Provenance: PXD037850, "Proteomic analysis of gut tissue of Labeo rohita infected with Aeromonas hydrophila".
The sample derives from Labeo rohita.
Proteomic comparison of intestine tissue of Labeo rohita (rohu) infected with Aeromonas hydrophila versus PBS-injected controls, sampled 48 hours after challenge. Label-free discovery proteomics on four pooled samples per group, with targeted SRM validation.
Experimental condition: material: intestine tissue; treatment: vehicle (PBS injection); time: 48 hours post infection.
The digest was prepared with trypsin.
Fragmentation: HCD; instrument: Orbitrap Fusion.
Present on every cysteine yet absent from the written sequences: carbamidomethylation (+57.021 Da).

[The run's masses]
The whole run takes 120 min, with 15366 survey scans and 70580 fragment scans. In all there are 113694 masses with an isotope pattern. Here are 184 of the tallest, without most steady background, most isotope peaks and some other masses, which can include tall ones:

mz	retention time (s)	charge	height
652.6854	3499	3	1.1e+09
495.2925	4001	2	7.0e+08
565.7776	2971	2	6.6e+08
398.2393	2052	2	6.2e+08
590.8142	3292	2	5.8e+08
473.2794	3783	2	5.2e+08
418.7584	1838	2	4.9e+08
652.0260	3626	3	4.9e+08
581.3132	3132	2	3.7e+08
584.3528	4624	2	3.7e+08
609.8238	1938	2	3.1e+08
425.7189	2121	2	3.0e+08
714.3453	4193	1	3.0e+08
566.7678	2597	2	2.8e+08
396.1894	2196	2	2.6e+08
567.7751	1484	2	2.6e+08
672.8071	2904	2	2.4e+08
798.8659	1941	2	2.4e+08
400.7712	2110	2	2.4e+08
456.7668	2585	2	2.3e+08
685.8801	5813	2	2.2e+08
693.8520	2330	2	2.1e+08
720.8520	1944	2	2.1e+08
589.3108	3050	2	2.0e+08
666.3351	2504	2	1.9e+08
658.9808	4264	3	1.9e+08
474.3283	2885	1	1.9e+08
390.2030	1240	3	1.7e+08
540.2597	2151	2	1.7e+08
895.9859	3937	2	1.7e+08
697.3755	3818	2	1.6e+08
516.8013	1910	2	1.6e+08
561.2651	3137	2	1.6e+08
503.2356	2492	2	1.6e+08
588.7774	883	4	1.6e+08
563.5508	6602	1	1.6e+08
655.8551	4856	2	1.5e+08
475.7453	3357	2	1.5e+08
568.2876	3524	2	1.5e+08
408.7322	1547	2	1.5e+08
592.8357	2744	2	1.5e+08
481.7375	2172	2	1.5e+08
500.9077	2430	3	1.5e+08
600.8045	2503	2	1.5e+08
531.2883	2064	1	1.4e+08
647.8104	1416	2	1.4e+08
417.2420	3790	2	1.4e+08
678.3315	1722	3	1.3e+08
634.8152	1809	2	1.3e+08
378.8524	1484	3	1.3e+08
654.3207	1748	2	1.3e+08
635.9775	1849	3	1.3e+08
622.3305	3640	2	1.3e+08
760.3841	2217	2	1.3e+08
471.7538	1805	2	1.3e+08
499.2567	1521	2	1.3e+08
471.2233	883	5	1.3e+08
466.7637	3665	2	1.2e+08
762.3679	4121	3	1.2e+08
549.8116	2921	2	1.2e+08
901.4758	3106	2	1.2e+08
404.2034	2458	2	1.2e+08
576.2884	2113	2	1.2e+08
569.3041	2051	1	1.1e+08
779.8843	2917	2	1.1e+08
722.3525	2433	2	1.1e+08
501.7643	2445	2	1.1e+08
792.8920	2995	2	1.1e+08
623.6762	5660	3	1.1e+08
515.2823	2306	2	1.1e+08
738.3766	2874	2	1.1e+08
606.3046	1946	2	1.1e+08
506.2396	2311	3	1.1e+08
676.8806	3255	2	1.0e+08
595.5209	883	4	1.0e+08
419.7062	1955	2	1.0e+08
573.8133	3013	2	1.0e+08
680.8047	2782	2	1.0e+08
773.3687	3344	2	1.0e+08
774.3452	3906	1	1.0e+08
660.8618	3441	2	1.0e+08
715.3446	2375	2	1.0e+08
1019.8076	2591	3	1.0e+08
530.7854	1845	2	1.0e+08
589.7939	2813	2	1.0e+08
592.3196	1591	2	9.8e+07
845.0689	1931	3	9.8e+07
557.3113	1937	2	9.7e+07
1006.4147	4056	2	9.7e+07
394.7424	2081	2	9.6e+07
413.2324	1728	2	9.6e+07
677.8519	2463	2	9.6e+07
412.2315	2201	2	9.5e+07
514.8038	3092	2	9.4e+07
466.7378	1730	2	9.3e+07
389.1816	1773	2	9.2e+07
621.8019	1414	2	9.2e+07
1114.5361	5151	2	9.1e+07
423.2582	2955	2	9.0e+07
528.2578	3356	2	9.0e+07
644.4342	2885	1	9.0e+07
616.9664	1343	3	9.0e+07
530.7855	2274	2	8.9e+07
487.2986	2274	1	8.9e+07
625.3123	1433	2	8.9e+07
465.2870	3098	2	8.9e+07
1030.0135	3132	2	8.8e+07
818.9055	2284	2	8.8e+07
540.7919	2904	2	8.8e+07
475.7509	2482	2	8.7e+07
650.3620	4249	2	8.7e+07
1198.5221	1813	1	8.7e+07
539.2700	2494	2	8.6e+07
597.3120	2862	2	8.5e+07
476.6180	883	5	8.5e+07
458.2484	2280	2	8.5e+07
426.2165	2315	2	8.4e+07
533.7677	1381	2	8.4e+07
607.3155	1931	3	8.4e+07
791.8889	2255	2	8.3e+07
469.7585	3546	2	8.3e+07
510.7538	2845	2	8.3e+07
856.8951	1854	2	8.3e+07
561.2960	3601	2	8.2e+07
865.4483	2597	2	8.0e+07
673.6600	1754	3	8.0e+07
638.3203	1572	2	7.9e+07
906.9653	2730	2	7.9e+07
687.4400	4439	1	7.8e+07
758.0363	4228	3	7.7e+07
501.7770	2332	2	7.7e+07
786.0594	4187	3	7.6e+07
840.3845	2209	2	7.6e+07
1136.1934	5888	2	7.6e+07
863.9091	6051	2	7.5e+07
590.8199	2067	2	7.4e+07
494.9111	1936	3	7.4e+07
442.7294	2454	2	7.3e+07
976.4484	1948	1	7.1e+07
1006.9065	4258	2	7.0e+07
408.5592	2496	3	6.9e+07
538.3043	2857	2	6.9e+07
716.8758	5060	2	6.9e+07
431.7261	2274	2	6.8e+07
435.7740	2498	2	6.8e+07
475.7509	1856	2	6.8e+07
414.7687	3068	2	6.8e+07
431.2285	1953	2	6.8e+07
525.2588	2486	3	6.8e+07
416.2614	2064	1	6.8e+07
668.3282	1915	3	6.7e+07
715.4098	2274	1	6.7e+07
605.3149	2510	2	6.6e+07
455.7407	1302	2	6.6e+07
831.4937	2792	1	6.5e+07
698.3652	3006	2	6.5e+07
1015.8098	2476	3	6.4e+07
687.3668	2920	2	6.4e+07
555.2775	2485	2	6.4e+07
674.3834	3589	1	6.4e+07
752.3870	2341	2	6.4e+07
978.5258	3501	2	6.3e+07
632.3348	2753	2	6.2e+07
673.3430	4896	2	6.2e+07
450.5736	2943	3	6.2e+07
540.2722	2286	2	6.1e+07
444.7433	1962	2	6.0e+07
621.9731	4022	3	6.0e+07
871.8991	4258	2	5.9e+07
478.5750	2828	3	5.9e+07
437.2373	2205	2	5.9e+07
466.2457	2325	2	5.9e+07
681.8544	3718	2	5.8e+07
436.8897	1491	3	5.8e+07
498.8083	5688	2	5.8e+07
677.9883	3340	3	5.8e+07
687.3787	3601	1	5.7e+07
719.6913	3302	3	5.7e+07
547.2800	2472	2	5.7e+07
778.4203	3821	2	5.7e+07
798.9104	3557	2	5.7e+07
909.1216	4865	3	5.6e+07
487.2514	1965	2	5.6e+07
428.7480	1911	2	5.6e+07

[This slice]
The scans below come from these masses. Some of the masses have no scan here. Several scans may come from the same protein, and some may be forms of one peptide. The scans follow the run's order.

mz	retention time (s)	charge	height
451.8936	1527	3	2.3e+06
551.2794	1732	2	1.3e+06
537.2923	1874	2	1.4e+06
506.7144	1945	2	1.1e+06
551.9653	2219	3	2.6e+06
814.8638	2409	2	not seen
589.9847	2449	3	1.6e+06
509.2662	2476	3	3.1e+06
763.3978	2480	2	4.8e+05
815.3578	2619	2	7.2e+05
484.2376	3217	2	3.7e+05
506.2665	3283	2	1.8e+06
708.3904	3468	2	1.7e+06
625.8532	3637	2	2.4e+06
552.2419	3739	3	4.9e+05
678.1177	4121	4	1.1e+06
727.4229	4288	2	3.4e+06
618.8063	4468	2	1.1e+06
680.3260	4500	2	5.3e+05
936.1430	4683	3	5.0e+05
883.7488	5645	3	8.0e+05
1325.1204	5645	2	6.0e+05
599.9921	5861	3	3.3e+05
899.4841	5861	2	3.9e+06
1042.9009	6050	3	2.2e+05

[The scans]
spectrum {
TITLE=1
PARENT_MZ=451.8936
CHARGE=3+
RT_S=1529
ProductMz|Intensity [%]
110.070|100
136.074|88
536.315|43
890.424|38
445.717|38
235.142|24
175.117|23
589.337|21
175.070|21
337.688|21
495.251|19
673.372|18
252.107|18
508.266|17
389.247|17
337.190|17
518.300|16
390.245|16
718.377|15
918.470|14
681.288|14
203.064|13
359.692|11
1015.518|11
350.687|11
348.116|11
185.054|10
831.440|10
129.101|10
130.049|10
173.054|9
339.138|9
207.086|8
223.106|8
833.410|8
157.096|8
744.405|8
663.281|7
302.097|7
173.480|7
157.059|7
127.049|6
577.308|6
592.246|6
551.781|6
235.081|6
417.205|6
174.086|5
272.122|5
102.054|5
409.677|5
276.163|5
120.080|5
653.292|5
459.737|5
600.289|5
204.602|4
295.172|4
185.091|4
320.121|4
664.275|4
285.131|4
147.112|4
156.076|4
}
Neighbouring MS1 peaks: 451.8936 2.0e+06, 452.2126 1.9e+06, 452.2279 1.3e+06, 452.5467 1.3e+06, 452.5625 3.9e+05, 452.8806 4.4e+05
Plausible peptides:
* HNSPSSAHFLTR (99%)
Source protein: Putative aminopeptidase NPEPL1 (ROHU_020110, A0A498MZQ6)
Fragment matches: 110.070 (imm H), 120.080 (imm F), 157.059 (int(SS-H2O)), 157.096 (int(SP-CO)), 175.070 (int(SS)), 175.117 (y(1)), 185.091 (int(SP)), 235.081 (b(2)-NH3), 252.107 (b(2)), 272.122 (int(SPS)), 276.163 (y(2)), 285.131 (int(HF)), 337.190 (y(5)++), 339.138 (b(3)), 389.247 (y(3)), 409.677 (b(8)++), 459.737 (y(8)++), 508.266 (y(9)++), 518.300 (y(4)-H2O), 536.315 (y(4)), 551.781 (y(10)++), 592.246 (b(6)-H2O), 600.289 (y(11)-NH3++), 653.292 (a(7)), 663.281 (b(7)-H2O), 673.372 (y(5)), 681.288 (b(7)), 744.405 (y(6)), 831.440 (y(7)), 918.470 (y(8)), 1015.518 (y(9))

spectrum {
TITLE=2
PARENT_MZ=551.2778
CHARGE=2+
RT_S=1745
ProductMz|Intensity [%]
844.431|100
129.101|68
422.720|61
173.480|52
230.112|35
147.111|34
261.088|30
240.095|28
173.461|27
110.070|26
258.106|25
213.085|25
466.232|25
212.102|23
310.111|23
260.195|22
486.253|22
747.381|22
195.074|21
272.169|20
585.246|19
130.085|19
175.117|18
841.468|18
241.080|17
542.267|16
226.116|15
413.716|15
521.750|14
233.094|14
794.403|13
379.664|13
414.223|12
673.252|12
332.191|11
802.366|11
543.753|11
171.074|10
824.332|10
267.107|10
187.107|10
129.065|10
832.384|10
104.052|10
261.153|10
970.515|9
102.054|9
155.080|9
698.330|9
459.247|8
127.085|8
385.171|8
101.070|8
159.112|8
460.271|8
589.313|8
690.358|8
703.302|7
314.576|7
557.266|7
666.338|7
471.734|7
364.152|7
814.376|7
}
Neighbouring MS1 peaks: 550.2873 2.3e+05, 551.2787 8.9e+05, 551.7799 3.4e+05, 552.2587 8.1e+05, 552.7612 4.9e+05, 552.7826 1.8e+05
Plausible peptides:
* QEPGTEAEIK (99%)
Source protein: Phospholipid hydroperoxide glutathione peroxidase (H4Q32_004624, A0ABQ8MYT3)
Fragment matches: 101.070 (a(1)), 102.054 (imm E), 129.101 (y(1)-H2O), 130.085 (y(1)-NH3), 147.111 (y(1)), 230.112 (a(2)), 240.095 (b(2)-H2O), 241.080 (b(2)-NH3), 258.106 (b(2)), 260.195 (y(2)), 385.171 (int(EPGT)), 413.716 (y(8)-H2O++), 422.720 (y(8)++), 460.271 (y(4)), 542.267 (p-H2O++), 585.246 (int(PGTEAE)), 589.313 (y(5)), 690.358 (y(6)), 747.381 (y(7)), 824.332 (b(8)-H2O), 844.431 (y(8))

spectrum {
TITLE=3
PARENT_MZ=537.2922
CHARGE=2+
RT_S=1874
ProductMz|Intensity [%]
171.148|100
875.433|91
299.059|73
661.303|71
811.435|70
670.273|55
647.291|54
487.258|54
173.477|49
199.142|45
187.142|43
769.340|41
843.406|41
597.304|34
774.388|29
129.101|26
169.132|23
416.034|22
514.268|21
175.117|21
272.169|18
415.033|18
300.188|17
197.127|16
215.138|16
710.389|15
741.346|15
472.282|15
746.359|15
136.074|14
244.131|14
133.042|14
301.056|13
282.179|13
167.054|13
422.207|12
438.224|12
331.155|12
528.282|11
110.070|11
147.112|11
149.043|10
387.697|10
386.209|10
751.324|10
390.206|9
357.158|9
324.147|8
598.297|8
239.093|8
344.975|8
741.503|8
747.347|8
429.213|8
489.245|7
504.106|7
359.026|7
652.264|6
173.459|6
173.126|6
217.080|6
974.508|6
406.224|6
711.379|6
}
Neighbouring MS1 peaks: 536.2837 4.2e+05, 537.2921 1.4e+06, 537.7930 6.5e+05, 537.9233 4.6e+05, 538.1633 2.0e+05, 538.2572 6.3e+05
Plausible peptides:
* VVTIM[Oxidation]QNPR (99%)
Source protein: Small ribosomal subunit protein uS13 (ROHU_027140, A0A498MD37)
Fragment matches: 171.148 (a(2)), 175.117 (y(1)), 199.142 (b(2)), 272.169 (y(2)), 282.179 (b(3)-H2O), 300.188 (b(3)), 331.155 (y(5)++), 386.209 (y(3)), 387.697 (y(6)++), 406.224 (y(7)-CH4SO++), 429.213 (y(7)-H2O++), 438.224 (y(7)++), 514.268 (y(4)), 528.282 (p-H2O++), 597.304 (y(5)-CH4SO), 661.303 (y(5)), 710.389 (y(6)-CH4SO), 774.388 (y(6)), 811.435 (y(7)-CH4SO), 875.433 (y(7)), 974.508 (y(8))
Apparently also in the isolation window: HSQTTDVPVCPGGTR (3+), giving 390.206 (y(4)), 487.258 (y(5)), 647.291 (y(6)), 670.273 (b(6)), 746.359 (y(7)), 769.340 (b(7)), 843.406 (y(8))

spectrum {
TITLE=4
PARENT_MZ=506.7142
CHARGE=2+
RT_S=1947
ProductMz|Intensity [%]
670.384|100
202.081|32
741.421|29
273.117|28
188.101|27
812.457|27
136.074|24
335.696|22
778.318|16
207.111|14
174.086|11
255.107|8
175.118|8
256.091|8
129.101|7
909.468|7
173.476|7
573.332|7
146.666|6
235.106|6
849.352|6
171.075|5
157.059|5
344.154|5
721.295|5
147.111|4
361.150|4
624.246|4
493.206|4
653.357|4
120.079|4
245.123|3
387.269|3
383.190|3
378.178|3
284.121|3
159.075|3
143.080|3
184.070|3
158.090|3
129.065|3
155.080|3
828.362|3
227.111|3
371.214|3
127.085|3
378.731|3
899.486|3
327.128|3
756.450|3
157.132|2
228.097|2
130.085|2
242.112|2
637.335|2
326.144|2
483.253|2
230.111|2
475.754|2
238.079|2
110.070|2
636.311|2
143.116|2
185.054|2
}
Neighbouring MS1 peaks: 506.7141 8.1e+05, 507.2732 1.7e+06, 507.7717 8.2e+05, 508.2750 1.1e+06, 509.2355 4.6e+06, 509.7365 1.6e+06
Plausible peptides:
* YAGPMDCAK (99%)
Source protein: Mitochondrial carnitine/acylcarnitine carrier protein (H4Q32_030775, A0ABQ8LBW3)
Fragment matches: 129.101 (y(1)-H2O), 130.085 (y(1)-NH3), 136.074 (imm Y), 147.111 (y(1)), 207.111 (a(2)), 235.106 (b(2)), 361.150 (y(6)++), 378.178 (y(3)), 493.206 (y(4)), 624.246 (y(5)), 721.295 (y(6)), 778.318 (y(7)), 849.352 (y(8))

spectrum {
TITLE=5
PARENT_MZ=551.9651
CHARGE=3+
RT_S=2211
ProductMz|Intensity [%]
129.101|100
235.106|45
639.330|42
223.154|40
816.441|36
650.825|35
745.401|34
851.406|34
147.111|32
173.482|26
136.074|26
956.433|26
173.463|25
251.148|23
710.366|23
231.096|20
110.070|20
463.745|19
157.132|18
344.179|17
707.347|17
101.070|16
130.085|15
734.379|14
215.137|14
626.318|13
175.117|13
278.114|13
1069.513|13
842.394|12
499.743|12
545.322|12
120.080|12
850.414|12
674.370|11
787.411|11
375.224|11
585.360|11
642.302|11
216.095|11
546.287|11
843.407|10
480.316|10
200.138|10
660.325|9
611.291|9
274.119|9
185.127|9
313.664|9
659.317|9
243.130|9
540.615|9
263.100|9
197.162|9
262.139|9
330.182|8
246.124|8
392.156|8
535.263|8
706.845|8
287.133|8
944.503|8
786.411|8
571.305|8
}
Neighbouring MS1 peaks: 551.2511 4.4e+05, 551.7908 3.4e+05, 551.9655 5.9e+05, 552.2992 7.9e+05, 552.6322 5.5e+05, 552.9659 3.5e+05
Plausible peptides:
* KLTEIINTDHENVK (90%)
Source protein: Glycerol-3-phosphate dehydrogenase [NAD(+)] (H4Q32_030435, A0ABQ8LRK8)
Fragment matches: 110.070 (imm H), 129.101 (y(1)-H2O), 130.085 (y(1)-NH3), 147.111 (y(1)), 313.664 (y(5)++), 535.263 (y(9)++), 546.287 (p-NH3+++), 585.360 (b(5)), 626.318 (y(5)), 706.845 (y(12)++), 842.394 (y(7)), 956.433 (y(8)), 1069.513 (y(9))

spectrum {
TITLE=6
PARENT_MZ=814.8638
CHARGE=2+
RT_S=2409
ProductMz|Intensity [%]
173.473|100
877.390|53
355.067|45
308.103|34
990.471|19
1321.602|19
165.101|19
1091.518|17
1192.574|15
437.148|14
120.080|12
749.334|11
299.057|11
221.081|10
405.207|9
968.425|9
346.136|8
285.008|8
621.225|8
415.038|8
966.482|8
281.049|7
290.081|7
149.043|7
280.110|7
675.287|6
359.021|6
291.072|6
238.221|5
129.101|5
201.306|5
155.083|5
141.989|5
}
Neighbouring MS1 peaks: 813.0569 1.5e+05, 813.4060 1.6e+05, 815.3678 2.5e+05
Plausible peptides:
* FCETTIGATNESNGK (99%)
Source protein: Glycerol-3-phosphate dehydrogenase [NAD(+)] (H4Q32_030435, A0ABQ8LRK8)
Fragment matches: 120.080 (imm F), 129.101 (y(1)-H2O), 280.110 (a(2)), 308.103 (b(2)), 405.207 (y(4)), 437.148 (b(3)), 621.225 (b(5)-H2O), 749.334 (y(7)), 877.390 (y(9)), 990.471 (y(10)), 1091.518 (y(11)), 1192.574 (y(12)), 1321.602 (y(13))

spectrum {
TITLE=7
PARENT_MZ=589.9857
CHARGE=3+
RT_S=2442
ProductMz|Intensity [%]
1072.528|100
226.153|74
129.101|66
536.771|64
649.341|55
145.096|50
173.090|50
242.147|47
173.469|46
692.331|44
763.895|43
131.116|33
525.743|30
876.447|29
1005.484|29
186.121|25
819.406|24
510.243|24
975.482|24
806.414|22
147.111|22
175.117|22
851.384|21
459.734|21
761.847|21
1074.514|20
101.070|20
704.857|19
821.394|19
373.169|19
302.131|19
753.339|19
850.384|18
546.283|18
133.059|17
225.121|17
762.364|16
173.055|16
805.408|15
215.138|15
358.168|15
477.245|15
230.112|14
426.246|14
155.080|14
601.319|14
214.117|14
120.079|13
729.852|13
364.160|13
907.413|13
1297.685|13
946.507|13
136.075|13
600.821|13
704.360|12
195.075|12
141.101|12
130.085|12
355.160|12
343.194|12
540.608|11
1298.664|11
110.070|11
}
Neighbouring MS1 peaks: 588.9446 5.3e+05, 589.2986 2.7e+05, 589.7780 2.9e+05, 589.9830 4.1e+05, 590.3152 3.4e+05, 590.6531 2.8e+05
Plausible peptides:
* LQTQPKPGPGESPLYR (99%)
Source protein: Mitochondrial carnitine/acylcarnitine carrier protein (H4Q32_030775, A0ABQ8LBW3)
Fragment matches: 101.070 (imm Q), 136.075 (imm Y), 175.117 (y(1)), 225.121 (b(2)-NH3), 242.147 (b(2)), 343.194 (b(3)), 358.168 (int(QTQ)), 459.734 (y(8)++), 536.771 (y(10)++), 600.821 (y(11)++), 601.319 (y(11)++ isotope), 649.341 (y(12)++), 704.360 (y(13)-H2O++), 704.857 (y(13)-NH3++), 763.895 (y(14)++), 819.406 (y(15)-NH3++), 975.482 (y(9)), 1072.528 (y(10)), 1297.685 (y(12))

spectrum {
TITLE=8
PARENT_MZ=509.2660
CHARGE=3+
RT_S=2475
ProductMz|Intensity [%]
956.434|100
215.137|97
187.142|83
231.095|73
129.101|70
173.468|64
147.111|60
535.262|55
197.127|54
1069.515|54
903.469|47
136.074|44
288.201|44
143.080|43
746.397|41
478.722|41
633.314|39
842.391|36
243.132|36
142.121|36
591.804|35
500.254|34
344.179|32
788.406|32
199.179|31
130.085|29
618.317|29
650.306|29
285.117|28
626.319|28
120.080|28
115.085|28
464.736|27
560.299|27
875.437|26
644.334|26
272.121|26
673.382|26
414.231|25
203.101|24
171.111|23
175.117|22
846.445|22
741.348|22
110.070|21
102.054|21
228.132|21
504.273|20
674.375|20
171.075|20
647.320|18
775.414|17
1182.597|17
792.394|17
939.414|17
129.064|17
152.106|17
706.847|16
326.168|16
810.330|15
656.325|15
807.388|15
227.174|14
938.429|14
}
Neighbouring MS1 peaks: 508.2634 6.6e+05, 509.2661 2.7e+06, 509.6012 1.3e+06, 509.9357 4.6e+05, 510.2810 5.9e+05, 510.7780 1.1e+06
Against scan 5, the neutral mass is about 128.10 Da lighter. Shared peaks include scan 5's y(1), y(5), y(7), y(8), y(9), y(9)++ and y(12)++.
Plausible peptides:
* LTEIINTDHENVK (99%)
Source protein: Glycerol-3-phosphate dehydrogenase [NAD(+)] (H4Q32_030435, A0ABQ8LRK8)
Fragment matches: 102.054 (imm E), 110.070 (imm H), 129.101 (y(1)-H2O), 130.085 (y(1)-NH3), 147.111 (y(1)), 187.142 (a(2)), 197.127 (b(2)-H2O), 199.179 (int(II-CO)), 203.101 (int(TE-CO)), 215.137 (b(2)), 227.174 (int(II)), 228.132 (int(IN)), 231.095 (int(TE)), 243.132 (int(EI)), 326.168 (b(3)-H2O), 344.179 (b(3)), 478.722 (y(8)++), 535.262 (y(9)++), 591.804 (y(10)++), 626.319 (y(5)), 647.320 (y(11)-H2O++), 656.325 (y(11)++), 706.847 (y(12)++), 741.348 (y(6)), 842.391 (y(7)), 938.429 (y(8)-H2O), 939.414 (y(8)-NH3), 956.434 (y(8)), 1069.515 (y(9)), 1182.597 (y(10))

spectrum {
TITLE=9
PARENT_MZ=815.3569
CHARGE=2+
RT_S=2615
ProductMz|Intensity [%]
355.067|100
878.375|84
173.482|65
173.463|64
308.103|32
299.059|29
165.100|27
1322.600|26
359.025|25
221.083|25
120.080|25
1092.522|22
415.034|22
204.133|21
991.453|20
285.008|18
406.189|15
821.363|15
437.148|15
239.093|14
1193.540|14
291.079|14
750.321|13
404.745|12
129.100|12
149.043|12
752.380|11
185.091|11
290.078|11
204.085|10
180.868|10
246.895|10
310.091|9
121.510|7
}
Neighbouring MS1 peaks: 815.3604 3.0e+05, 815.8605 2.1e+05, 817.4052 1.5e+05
Against scan 6, the neutral mass is about 0.99 Da heavier. Recurring here: that scan's b(2) and b(3). Moved by the same mass: that scan's y(4) to 406.189, y(7) to 750.321, y(9) to 878.375, y(10) to 991.453, y(11) to 1092.522.
Plausible peptides:
* FCETTIGATNESN[Deamidated]GK (98%)
Source protein: Glycerol-3-phosphate dehydrogenase [NAD(+)] (H4Q32_030435, A0ABQ8LRK8)
Fragment matches: 120.080 (imm F), 129.100 (y(1)-H2O), 204.133 (y(2)), 308.103 (b(2)), 406.189 (y(4)), 437.148 (b(3)), 750.321 (y(7)), 821.363 (y(8)), 878.375 (y(9)), 991.453 (y(10)), 1092.522 (y(11)), 1193.540 (y(12)), 1322.600 (y(13))

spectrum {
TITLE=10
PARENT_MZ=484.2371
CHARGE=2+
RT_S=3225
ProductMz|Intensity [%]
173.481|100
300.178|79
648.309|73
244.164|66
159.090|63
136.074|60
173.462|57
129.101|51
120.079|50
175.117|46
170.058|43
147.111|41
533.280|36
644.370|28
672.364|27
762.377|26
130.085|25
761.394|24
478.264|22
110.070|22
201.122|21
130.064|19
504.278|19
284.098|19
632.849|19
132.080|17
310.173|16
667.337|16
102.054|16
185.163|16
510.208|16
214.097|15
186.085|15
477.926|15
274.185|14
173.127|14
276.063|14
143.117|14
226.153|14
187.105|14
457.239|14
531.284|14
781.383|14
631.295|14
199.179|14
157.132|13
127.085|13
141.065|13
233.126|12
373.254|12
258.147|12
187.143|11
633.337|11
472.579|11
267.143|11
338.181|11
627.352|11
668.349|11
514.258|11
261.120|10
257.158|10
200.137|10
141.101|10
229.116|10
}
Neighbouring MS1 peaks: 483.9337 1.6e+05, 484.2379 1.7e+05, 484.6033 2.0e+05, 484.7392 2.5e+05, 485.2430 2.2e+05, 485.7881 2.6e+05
Plausible peptides:
* WNYPYPK (98%)
Source protein: E-selectin-like isoform X1 (ROHU_023674, A0A498N059)
Fragment matches: 129.101 (y(1)-H2O), 130.085 (y(1)-NH3), 136.074 (imm Y), 147.111 (y(1)), 159.090 (imm W), 226.153 (y(2)-H2O), 244.164 (y(2)), 284.098 (b(2)-NH3), 504.278 (y(4)), 667.337 (y(5)), 781.383 (y(6))

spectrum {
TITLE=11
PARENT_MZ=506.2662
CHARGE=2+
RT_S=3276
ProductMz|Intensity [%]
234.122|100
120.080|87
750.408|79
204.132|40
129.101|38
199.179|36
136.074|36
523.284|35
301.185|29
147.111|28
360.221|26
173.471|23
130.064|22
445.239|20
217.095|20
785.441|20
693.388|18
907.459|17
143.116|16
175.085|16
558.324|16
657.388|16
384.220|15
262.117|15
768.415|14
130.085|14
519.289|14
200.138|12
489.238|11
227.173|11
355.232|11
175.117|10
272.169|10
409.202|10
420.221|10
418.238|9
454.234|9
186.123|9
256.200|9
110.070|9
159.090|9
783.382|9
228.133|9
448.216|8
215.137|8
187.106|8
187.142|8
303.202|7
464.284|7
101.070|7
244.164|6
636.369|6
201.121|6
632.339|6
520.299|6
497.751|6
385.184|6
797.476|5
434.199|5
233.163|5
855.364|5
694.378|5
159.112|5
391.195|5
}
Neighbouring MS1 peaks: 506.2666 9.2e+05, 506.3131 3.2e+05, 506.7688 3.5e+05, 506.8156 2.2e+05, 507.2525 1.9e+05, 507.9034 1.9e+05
Plausible peptides:
* NFGGIYGVGK (99%)
Source protein: Putative aminopeptidase NPEPL1 (ROHU_020110, A0A498MZQ6)
Fragment matches: 120.080 (imm F), 129.101 (y(1)-H2O), 130.085 (y(1)-NH3), 136.074 (imm Y), 147.111 (y(1)), 186.123 (y(2)-H2O), 187.106 (y(2)-NH3), 204.132 (y(2)), 228.133 (int(GGI)), 234.122 (a(2)), 262.117 (b(2)), 303.202 (y(3)), 360.221 (y(4)), 391.195 (int(GGIY)), 489.238 (b(5)), 497.751 (p-NH3++), 523.284 (y(5)), 636.369 (y(6)), 693.388 (y(7)), 750.408 (y(8))

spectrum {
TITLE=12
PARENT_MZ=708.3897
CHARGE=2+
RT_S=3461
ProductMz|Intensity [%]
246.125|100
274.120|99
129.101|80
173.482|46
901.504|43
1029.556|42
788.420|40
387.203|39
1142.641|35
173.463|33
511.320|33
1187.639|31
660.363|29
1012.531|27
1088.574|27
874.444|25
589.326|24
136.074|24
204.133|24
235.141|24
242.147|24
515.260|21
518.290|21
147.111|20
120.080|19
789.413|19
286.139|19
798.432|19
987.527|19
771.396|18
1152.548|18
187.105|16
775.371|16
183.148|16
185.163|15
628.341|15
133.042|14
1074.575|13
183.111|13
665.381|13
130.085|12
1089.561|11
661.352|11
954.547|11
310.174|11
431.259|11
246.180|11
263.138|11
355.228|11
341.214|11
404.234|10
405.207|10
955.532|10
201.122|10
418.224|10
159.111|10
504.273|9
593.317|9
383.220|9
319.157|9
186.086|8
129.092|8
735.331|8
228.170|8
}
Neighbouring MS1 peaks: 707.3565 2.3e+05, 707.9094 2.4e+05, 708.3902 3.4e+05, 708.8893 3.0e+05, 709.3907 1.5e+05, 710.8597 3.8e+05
Plausible peptides:
* CLLQIQAASGQVK (99%)
Source protein: Mitochondrial carnitine/acylcarnitine carrier protein (H4Q32_030775, A0ABQ8LBW3)
Fragment matches: 129.101 (y(1)-H2O), 130.085 (y(1)-NH3), 133.042 (a(1)), 147.111 (y(1)), 186.086 (int(GQ)), 228.170 (y(2)-H2O), 242.147 (int(LQ)), 246.125 (a(2)), 246.180 (y(2)), 274.120 (b(2)), 387.203 (b(3)), 431.259 (y(4)), 515.260 (b(4)), 518.290 (y(5)), 589.326 (y(6)), 628.341 (b(5)), 660.363 (y(7)), 771.396 (y(8)-NH3), 788.420 (y(8)), 901.504 (y(9)), 1012.531 (y(10)-NH3), 1029.556 (y(10)), 1142.641 (y(11))

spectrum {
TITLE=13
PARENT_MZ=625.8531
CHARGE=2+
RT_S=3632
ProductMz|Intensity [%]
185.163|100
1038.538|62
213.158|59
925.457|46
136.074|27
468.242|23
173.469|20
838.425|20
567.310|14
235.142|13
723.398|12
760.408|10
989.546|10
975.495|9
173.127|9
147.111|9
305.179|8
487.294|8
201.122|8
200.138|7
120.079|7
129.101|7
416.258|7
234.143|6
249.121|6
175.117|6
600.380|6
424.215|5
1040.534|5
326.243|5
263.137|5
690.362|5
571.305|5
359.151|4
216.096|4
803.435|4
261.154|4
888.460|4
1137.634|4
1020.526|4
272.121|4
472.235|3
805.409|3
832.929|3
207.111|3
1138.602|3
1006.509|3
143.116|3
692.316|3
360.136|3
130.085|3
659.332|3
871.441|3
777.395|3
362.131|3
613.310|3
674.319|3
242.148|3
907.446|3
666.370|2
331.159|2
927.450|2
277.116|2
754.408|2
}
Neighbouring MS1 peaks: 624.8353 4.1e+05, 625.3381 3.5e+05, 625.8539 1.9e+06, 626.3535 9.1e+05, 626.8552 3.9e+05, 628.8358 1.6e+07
Plausible peptides:
* LVLSDGVVYASK (99%)
Source protein: Putative aminopeptidase NPEPL1 (ROHU_020110, A0A498MZQ6)
Fragment matches: 129.101 (y(1)-H2O), 130.085 (y(1)-NH3), 136.074 (imm Y), 147.111 (y(1)), 173.127 (int(LS-CO)), 185.163 (a(2)), 201.122 (int(LS)), 213.158 (b(2)), 234.143 (y(2)), 235.142 (int(VY-CO)), 263.137 (int(VY)), 272.121 (int(DGV)), 305.179 (y(3)), 326.243 (b(3)), 359.151 (int(SDGV)), 468.242 (y(4)), 567.310 (y(5)), 723.398 (y(7)), 838.425 (y(8)), 907.446 (y(9)-H2O), 925.457 (y(9)), 1020.526 (y(10)-H2O), 1038.538 (y(10))

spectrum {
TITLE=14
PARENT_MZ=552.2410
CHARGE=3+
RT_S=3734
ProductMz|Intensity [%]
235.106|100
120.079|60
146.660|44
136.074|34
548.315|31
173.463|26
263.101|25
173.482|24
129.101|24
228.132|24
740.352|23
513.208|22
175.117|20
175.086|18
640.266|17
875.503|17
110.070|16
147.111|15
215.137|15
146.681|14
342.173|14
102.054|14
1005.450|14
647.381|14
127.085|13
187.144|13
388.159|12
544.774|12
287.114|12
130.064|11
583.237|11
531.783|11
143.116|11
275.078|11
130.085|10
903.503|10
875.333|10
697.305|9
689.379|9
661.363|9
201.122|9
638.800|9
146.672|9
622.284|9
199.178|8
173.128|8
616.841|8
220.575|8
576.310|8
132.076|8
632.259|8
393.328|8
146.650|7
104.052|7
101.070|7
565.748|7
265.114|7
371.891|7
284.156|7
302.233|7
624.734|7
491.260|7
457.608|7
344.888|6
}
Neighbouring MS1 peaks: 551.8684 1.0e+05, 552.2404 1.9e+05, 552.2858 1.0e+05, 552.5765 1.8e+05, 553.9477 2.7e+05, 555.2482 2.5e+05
Plausible peptides:
* DFINCLQNHPEHM (99%)
Source protein: Glycerol-3-phosphate dehydrogenase [NAD(+)] (H4Q32_030435, A0ABQ8LRK8)
Fragment matches: 101.070 (imm Q), 102.054 (imm E), 104.052 (imm M), 110.070 (imm H), 120.079 (imm F), 235.106 (a(2)), 263.101 (b(2)), 287.114 (y(2)), 388.159 (int(INC)), 513.208 (y(4)), 583.237 (y(9)++), 632.259 (y(5)-H2O), 640.266 (y(10)++), 875.333 (y(7)-NH3), 1005.450 (b(8))

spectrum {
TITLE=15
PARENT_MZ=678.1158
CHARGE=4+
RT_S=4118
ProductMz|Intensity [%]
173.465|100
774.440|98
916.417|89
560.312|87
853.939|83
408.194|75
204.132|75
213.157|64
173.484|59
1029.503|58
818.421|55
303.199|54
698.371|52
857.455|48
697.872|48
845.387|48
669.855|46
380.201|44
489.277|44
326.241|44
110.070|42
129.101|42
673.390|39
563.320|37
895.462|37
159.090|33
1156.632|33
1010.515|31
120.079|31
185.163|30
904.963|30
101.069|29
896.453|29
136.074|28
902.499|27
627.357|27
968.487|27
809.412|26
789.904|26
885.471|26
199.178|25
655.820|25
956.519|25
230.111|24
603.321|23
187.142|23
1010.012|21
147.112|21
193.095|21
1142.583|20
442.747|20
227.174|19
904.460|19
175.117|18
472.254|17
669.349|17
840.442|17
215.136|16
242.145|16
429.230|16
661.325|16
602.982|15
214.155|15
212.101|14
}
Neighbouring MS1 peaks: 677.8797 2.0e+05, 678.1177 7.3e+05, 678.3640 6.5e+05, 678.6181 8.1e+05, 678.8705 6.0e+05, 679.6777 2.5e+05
Plausible peptides:
* AAQHPPALAVLSHTPSGATQTIAWVGK (99%)
Source protein: Putative aminopeptidase NPEPL1 (ROHU_020110, A0A498MZQ6)
Fragment matches: 101.069 (imm Q), 110.070 (imm H), 129.101 (y(1)-H2O), 147.112 (y(1)), 159.090 (imm W), 185.163 (int(VL-CO)), 187.142 (int(TI-CO)), 204.132 (y(2)), 212.101 (int(TQ-H2O)), 213.157 (int(VL)), 215.136 (int(TI)), 230.111 (int(TQ)), 303.199 (y(3)), 380.201 (a(4)), 408.194 (b(4)), 429.230 (b(9)++), 442.747 (y(8)-H2O++), 472.254 (y(4)-NH3), 489.277 (y(4)), 560.312 (y(5)), 673.390 (y(6)), 697.872 (b(14)++), 698.371 (b(14)++ isotope), 774.440 (y(7)), 809.412 (b(17)-H2O++), 818.421 (b(17)++), 853.939 (b(18)++), 857.455 (b(9)), 885.471 (y(8)-NH3), 895.462 (b(19)-H2O++), 902.499 (y(8)), 904.460 (b(19)++), 904.963 (b(19)++ isotope), 956.519 (b(10)), 968.487 (b(20)++), 1010.012 (b(21)-H2O++), 1010.515 (b(21)-H2O++ isotope), 1156.632 (b(12))

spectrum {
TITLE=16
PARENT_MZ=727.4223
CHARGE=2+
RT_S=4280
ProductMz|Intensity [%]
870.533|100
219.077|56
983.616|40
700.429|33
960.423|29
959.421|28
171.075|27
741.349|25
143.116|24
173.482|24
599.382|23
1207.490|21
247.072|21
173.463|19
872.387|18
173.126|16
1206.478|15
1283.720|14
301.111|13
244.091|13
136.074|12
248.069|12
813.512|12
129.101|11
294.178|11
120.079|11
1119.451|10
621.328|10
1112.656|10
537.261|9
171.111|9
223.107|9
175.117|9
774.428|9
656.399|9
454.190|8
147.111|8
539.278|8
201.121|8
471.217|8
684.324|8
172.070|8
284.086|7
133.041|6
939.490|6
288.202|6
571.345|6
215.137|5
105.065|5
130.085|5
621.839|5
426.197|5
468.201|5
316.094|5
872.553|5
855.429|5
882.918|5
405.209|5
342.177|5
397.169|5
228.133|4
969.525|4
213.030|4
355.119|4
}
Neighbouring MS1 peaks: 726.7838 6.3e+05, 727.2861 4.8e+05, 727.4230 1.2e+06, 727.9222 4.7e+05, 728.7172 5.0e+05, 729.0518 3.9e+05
Plausible peptides:
* AVGNELGITPTIIR (99%)
Source protein: Putative aminopeptidase NPEPL1 (ROHU_020110, A0A498MZQ6)
Fragment matches: 143.116 (a(2)), 171.111 (b(2)), 175.117 (y(1)), 228.133 (b(3)), 288.202 (y(2)), 301.111 (int(GNE)), 342.177 (b(4)), 454.190 (b(5)-NH3), 471.217 (b(5)), 599.382 (y(5)), 700.429 (y(6)), 813.512 (y(7)), 870.533 (y(8)), 983.616 (y(9)), 1112.656 (y(10)), 1283.720 (y(12))

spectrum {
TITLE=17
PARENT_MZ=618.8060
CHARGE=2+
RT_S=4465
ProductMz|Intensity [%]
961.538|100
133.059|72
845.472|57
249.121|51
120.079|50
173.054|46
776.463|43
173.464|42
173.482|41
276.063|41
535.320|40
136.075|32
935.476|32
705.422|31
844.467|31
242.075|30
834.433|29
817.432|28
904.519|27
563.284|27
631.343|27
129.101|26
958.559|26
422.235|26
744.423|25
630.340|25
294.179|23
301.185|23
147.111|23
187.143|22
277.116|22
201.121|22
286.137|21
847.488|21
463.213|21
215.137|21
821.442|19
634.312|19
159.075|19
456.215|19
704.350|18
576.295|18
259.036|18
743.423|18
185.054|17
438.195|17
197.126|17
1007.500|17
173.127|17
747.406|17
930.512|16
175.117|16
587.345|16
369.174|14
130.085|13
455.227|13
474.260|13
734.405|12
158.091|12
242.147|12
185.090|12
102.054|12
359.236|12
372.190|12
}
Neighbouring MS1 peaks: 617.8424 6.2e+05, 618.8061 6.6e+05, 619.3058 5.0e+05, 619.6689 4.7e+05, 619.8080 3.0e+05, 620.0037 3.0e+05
Plausible peptides:
* DCGGAAAVLGAFK (99%)
Source protein: Putative aminopeptidase NPEPL1 (ROHU_020110, A0A498MZQ6)
Fragment matches: 120.079 (imm F), 129.101 (y(1)-H2O), 130.085 (y(1)-NH3), 147.111 (y(1)), 242.147 (int(AAV)), 276.063 (b(2)), 294.179 (y(2)), 422.235 (y(4)), 535.320 (y(5)), 705.422 (y(7)), 776.463 (y(8)), 847.488 (y(9)), 904.519 (y(10)), 961.538 (y(11))

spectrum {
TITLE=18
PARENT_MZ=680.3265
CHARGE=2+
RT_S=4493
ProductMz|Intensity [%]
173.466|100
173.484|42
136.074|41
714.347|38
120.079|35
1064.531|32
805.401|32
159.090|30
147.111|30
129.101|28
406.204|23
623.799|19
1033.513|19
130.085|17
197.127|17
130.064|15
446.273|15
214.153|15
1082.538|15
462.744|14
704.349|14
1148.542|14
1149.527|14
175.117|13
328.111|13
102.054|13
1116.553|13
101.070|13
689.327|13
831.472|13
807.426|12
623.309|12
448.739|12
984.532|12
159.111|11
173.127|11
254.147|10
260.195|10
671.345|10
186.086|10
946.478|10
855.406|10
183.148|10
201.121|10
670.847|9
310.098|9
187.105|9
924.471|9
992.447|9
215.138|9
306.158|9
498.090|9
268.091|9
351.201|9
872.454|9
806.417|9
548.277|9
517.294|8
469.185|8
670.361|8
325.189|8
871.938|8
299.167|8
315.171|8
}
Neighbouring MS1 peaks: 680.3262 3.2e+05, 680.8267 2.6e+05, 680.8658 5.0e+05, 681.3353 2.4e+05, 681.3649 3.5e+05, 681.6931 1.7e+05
Plausible peptides:
* NPDDLTEEWLK (99%)
Source protein: Glia maturation factor gamma-like protein (ROHU_027337, A0A498L6I2)
Fragment matches: 102.054 (imm E), 129.101 (y(1)-H2O), 130.085 (y(1)-NH3), 147.111 (y(1)), 159.090 (imm W), 260.195 (y(2)), 310.098 (b(3)-NH3), 446.273 (y(3)), 704.349 (y(5)), 805.401 (y(6)), 1033.513 (y(8)), 1148.542 (y(9))

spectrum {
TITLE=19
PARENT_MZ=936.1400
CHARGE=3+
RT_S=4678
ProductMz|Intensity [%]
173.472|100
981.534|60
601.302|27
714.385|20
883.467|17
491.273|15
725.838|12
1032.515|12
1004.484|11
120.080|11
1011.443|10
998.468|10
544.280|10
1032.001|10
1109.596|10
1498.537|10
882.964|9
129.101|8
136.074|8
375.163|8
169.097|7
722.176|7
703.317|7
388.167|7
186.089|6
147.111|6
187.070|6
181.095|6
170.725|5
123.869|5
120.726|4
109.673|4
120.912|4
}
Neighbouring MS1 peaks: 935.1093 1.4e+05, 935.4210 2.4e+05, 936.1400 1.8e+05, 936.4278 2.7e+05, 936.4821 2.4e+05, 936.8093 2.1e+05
Plausible peptides: none found

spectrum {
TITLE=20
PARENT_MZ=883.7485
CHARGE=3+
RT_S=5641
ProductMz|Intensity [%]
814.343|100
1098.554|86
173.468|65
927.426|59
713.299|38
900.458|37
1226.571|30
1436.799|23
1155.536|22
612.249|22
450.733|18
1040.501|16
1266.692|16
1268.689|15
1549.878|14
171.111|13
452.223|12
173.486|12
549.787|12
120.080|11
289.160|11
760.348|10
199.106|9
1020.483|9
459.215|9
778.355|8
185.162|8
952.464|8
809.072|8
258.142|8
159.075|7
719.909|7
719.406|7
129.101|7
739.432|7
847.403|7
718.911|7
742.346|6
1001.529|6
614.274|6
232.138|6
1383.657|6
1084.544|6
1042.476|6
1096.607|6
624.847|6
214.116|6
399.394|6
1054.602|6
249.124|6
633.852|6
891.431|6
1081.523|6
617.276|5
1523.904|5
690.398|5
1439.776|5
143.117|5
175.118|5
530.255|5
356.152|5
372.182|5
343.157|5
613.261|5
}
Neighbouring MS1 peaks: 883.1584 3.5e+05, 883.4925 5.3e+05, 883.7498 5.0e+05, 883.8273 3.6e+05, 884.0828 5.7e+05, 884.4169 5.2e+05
Plausible peptides:
* SAVNSATFLESCGVADLITTCYGGR (99%)
Source protein: Glycerol-3-phosphate dehydrogenase [NAD(+)] (H4Q32_030435, A0ABQ8LRK8)
Fragment matches: 120.080 (imm F), 143.117 (int(AV-CO)), 159.075 (b(2)), 171.111 (int(AV)), 175.118 (y(1)), 214.116 (int(VN)), 232.138 (y(2)), 258.142 (b(3)), 289.160 (y(3)), 343.157 (int(GVAD)), 372.182 (b(4)), 452.223 (y(4)), 459.215 (b(5)), 530.255 (b(6)), 612.249 (y(5)), 614.274 (b(7)-NH3), 713.299 (y(6)), 760.348 (b(8)-H2O), 814.343 (y(7)), 927.426 (y(8)), 1020.483 (b(10)), 1040.501 (y(9)), 1155.536 (y(10)), 1226.571 (y(11))

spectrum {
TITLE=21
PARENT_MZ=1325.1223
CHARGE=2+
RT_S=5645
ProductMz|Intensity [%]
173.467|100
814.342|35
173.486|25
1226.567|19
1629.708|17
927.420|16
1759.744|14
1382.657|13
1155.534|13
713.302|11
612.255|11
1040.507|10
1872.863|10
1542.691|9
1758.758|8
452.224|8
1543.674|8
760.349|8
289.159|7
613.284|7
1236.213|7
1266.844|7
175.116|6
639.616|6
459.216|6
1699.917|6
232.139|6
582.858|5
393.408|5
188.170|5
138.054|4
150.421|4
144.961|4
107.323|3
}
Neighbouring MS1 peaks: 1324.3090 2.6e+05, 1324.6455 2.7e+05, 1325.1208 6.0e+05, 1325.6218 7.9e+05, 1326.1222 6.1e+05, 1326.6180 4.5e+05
Same neutral mass as scan 20, in a different charge state and at about the same time. Recurring here: that scan's y(4), y(5), y(6), y(7), y(8), y(9), y(10) and y(11).
Plausible peptides:
* SAVNSATFLESCGVADLITTCYGGR (99%)
Source protein: Glycerol-3-phosphate dehydrogenase [NAD(+)] (H4Q32_030435, A0ABQ8LRK8)
Fragment matches: 175.116 (y(1)), 232.139 (y(2)), 289.159 (y(3)), 452.224 (y(4)), 459.216 (b(5)), 612.255 (y(5)), 613.284 (b(7)-H2O), 713.302 (y(6)), 760.349 (b(8)-H2O), 814.342 (y(7)), 927.420 (y(8)), 1040.507 (y(9)), 1155.534 (y(10)), 1226.567 (y(11)), 1382.657 (y(13)), 1542.691 (y(14)), 1629.708 (y(15)), 1758.758 (y(16))

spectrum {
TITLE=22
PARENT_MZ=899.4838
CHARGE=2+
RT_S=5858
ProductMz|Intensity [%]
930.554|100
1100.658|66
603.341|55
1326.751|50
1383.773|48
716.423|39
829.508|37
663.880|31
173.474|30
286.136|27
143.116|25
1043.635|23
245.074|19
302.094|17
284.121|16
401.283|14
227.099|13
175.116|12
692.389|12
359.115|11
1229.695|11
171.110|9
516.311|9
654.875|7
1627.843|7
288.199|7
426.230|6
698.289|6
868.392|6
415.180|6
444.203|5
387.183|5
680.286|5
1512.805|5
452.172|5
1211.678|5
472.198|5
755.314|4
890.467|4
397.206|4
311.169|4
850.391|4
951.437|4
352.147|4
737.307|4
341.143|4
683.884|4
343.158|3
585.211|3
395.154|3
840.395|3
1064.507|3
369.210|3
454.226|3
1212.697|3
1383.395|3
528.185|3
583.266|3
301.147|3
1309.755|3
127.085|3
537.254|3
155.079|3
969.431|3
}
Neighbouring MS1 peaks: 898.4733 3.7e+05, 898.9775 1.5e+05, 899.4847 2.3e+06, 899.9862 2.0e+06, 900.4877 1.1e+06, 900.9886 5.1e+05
Plausible peptides:
* GIDEGPEGLTLISDIIR (99%)
Source protein: Glycerol-3-phosphate dehydrogenase [NAD(+)] (H4Q32_030435, A0ABQ8LRK8)
Fragment matches: 127.085 (int(GP-CO)), 143.116 (a(2)), 155.079 (int(GP)), 171.110 (b(2)), 175.116 (y(1)), 227.099 (int(PE)), 245.074 (int(DE)), 284.121 (int(EGP)), 286.136 (b(3)), 288.199 (y(2)), 302.094 (int(DEG)), 341.143 (int(GPEG)), 387.183 (a(4)), 397.206 (int(PEGL)), 401.283 (y(3)), 415.180 (b(4)), 444.203 (a(5)), 472.198 (b(5)), 516.311 (y(4)), 603.341 (y(5)), 654.875 (y(12)-H2O++), 663.880 (y(12)++), 680.286 (b(7)-H2O), 683.884 (y(13)-NH3++), 692.389 (y(13)++), 698.289 (b(7)), 716.423 (y(6)), 737.307 (b(8)-H2O), 755.314 (b(8)), 829.508 (y(7)), 850.391 (b(9)-H2O), 868.392 (b(9)), 890.467 (p-H2O++), 930.554 (y(8)), 951.437 (b(10)-H2O), 969.431 (b(10)), 1043.635 (y(9)), 1064.507 (b(11)-H2O), 1100.658 (y(10)), 1211.678 (y(11)-H2O), 1229.695 (y(11)), 1326.751 (y(12)), 1383.773 (y(13)), 1512.805 (y(14)), 1627.843 (y(15))

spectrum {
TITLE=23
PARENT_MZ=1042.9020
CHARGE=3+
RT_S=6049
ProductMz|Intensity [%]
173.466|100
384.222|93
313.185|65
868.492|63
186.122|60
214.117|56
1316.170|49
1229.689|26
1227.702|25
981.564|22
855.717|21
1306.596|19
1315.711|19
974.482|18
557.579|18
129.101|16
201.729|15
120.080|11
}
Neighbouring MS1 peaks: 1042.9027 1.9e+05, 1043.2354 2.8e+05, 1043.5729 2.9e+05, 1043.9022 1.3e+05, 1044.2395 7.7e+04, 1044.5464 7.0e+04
Plausible peptides:
* NVVAIPDVTEATSGADFLVFVIPHQFIVK (60%)
Source protein: Glycerol-3-phosphate dehydrogenase [NAD(+)] (H4Q32_030435, A0ABQ8LRK8), if the peptide is right
Fragment matches: 120.080 (imm F), 129.101 (y(1)-H2O), 186.122 (a(2)), 214.117 (b(2)), 313.185 (b(3)), 384.222 (b(4)), 868.492 (y(7)), 981.564 (y(8)), 1227.702 (y(10)), 1315.711 (y(24)++)

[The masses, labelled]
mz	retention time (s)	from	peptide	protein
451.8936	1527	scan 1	HNSPSSAHFLTR	Putative aminopeptidase NPEPL1 (A0A498MZQ6)
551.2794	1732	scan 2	QEPGTEAEIK	Phospholipid hydroperoxide glutathione peroxidase (A0ABQ8MYT3)
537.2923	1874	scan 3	VVTIM[Oxidation]QNPR	Small ribosomal subunit protein uS13 (A0A498MD37)
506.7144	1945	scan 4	YAGPMDCAK	Mitochondrial carnitine/acylcarnitine carrier protein (A0ABQ8LBW3)
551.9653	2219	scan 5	KLTEIINTDHENVK	Glycerol-3-phosphate dehydrogenase [NAD(+)] (A0ABQ8LRK8)
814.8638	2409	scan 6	FCETTIGATNESNGK	Glycerol-3-phosphate dehydrogenase [NAD(+)] (A0ABQ8LRK8)
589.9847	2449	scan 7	LQTQPKPGPGESPLYR	Mitochondrial carnitine/acylcarnitine carrier protein (A0ABQ8LBW3)
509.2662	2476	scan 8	LTEIINTDHENVK	Glycerol-3-phosphate dehydrogenase [NAD(+)] (A0ABQ8LRK8)
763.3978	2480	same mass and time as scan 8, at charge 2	LTEIINTDHENVK	Glycerol-3-phosphate dehydrogenase [NAD(+)] (A0ABQ8LRK8)
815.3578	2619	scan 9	FCETTIGATNESN[Deamidated]GK	Glycerol-3-phosphate dehydrogenase [NAD(+)] (A0ABQ8LRK8)
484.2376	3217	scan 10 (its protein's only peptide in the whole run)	WNYPYPK	E-selectin-like isoform X1 (A0A498N059) (rests on one peptide)
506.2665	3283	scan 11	NFGGIYGVGK	Putative aminopeptidase NPEPL1 (A0A498MZQ6)
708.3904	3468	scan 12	CLLQIQAASGQVK	Mitochondrial carnitine/acylcarnitine carrier protein (A0ABQ8LBW3)
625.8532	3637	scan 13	LVLSDGVVYASK	Putative aminopeptidase NPEPL1 (A0A498MZQ6)
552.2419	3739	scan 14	DFINCLQNHPEHM	Glycerol-3-phosphate dehydrogenase [NAD(+)] (A0ABQ8LRK8)
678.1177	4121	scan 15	AAQHPPALAVLSHTPSGATQTIAWVGK	Putative aminopeptidase NPEPL1 (A0A498MZQ6)
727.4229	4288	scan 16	AVGNELGITPTIIR	Putative aminopeptidase NPEPL1 (A0A498MZQ6)
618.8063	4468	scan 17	DCGGAAAVLGAFK	Putative aminopeptidase NPEPL1 (A0A498MZQ6)
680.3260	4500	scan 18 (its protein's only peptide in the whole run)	NPDDLTEEWLK	Glia maturation factor gamma-like protein (A0A498L6I2) (rests on one peptide)
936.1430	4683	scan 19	unassigned	-
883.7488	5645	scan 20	SAVNSATFLESCGVADLITTCYGGR	Glycerol-3-phosphate dehydrogenase [NAD(+)] (A0ABQ8LRK8)
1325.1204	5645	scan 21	SAVNSATFLESCGVADLITTCYGGR	Glycerol-3-phosphate dehydrogenase [NAD(+)] (A0ABQ8LRK8)
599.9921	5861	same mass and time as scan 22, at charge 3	GIDEGPEGLTLISDIIR	Glycerol-3-phosphate dehydrogenase [NAD(+)] (A0ABQ8LRK8)
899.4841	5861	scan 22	GIDEGPEGLTLISDIIR	Glycerol-3-phosphate dehydrogenase [NAD(+)] (A0ABQ8LRK8)
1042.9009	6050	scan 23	NVVAIPDVTEATSGADFLVFVIPHQFIVK (uncertain)	Glycerol-3-phosphate dehydrogenase [NAD(+)] (A0ABQ8LRK8), if the peptide is right

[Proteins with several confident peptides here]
- Scans 1, 11, 13, 15, 16 and 17: 6 peptides of Putative aminopeptidase NPEPL1 (ROHU_020110, A0A498MZQ6). These scans cover residues 86-97, 173-186, 194-230, 253-265 and 317-328 of its 495 residues.
- Scans 4, 7 and 12: 3 peptides of Mitochondrial carnitine/acylcarnitine carrier protein (H4Q32_030775, A0ABQ8LBW3). These scans cover residues 89-104 and 187-208 of its 359 residues.
- Scans 5, 6, 8, 9, 14, 20, 21 and 22: 6 peptides of Glycerol-3-phosphate dehydrogenase [NAD(+)] (H4Q32_030435, A0ABQ8LRK8). These scans cover residues 49-62, 121-137, 161-175, 245-269 and 337-349 of its 349 residues. Scan 23 may belong here too.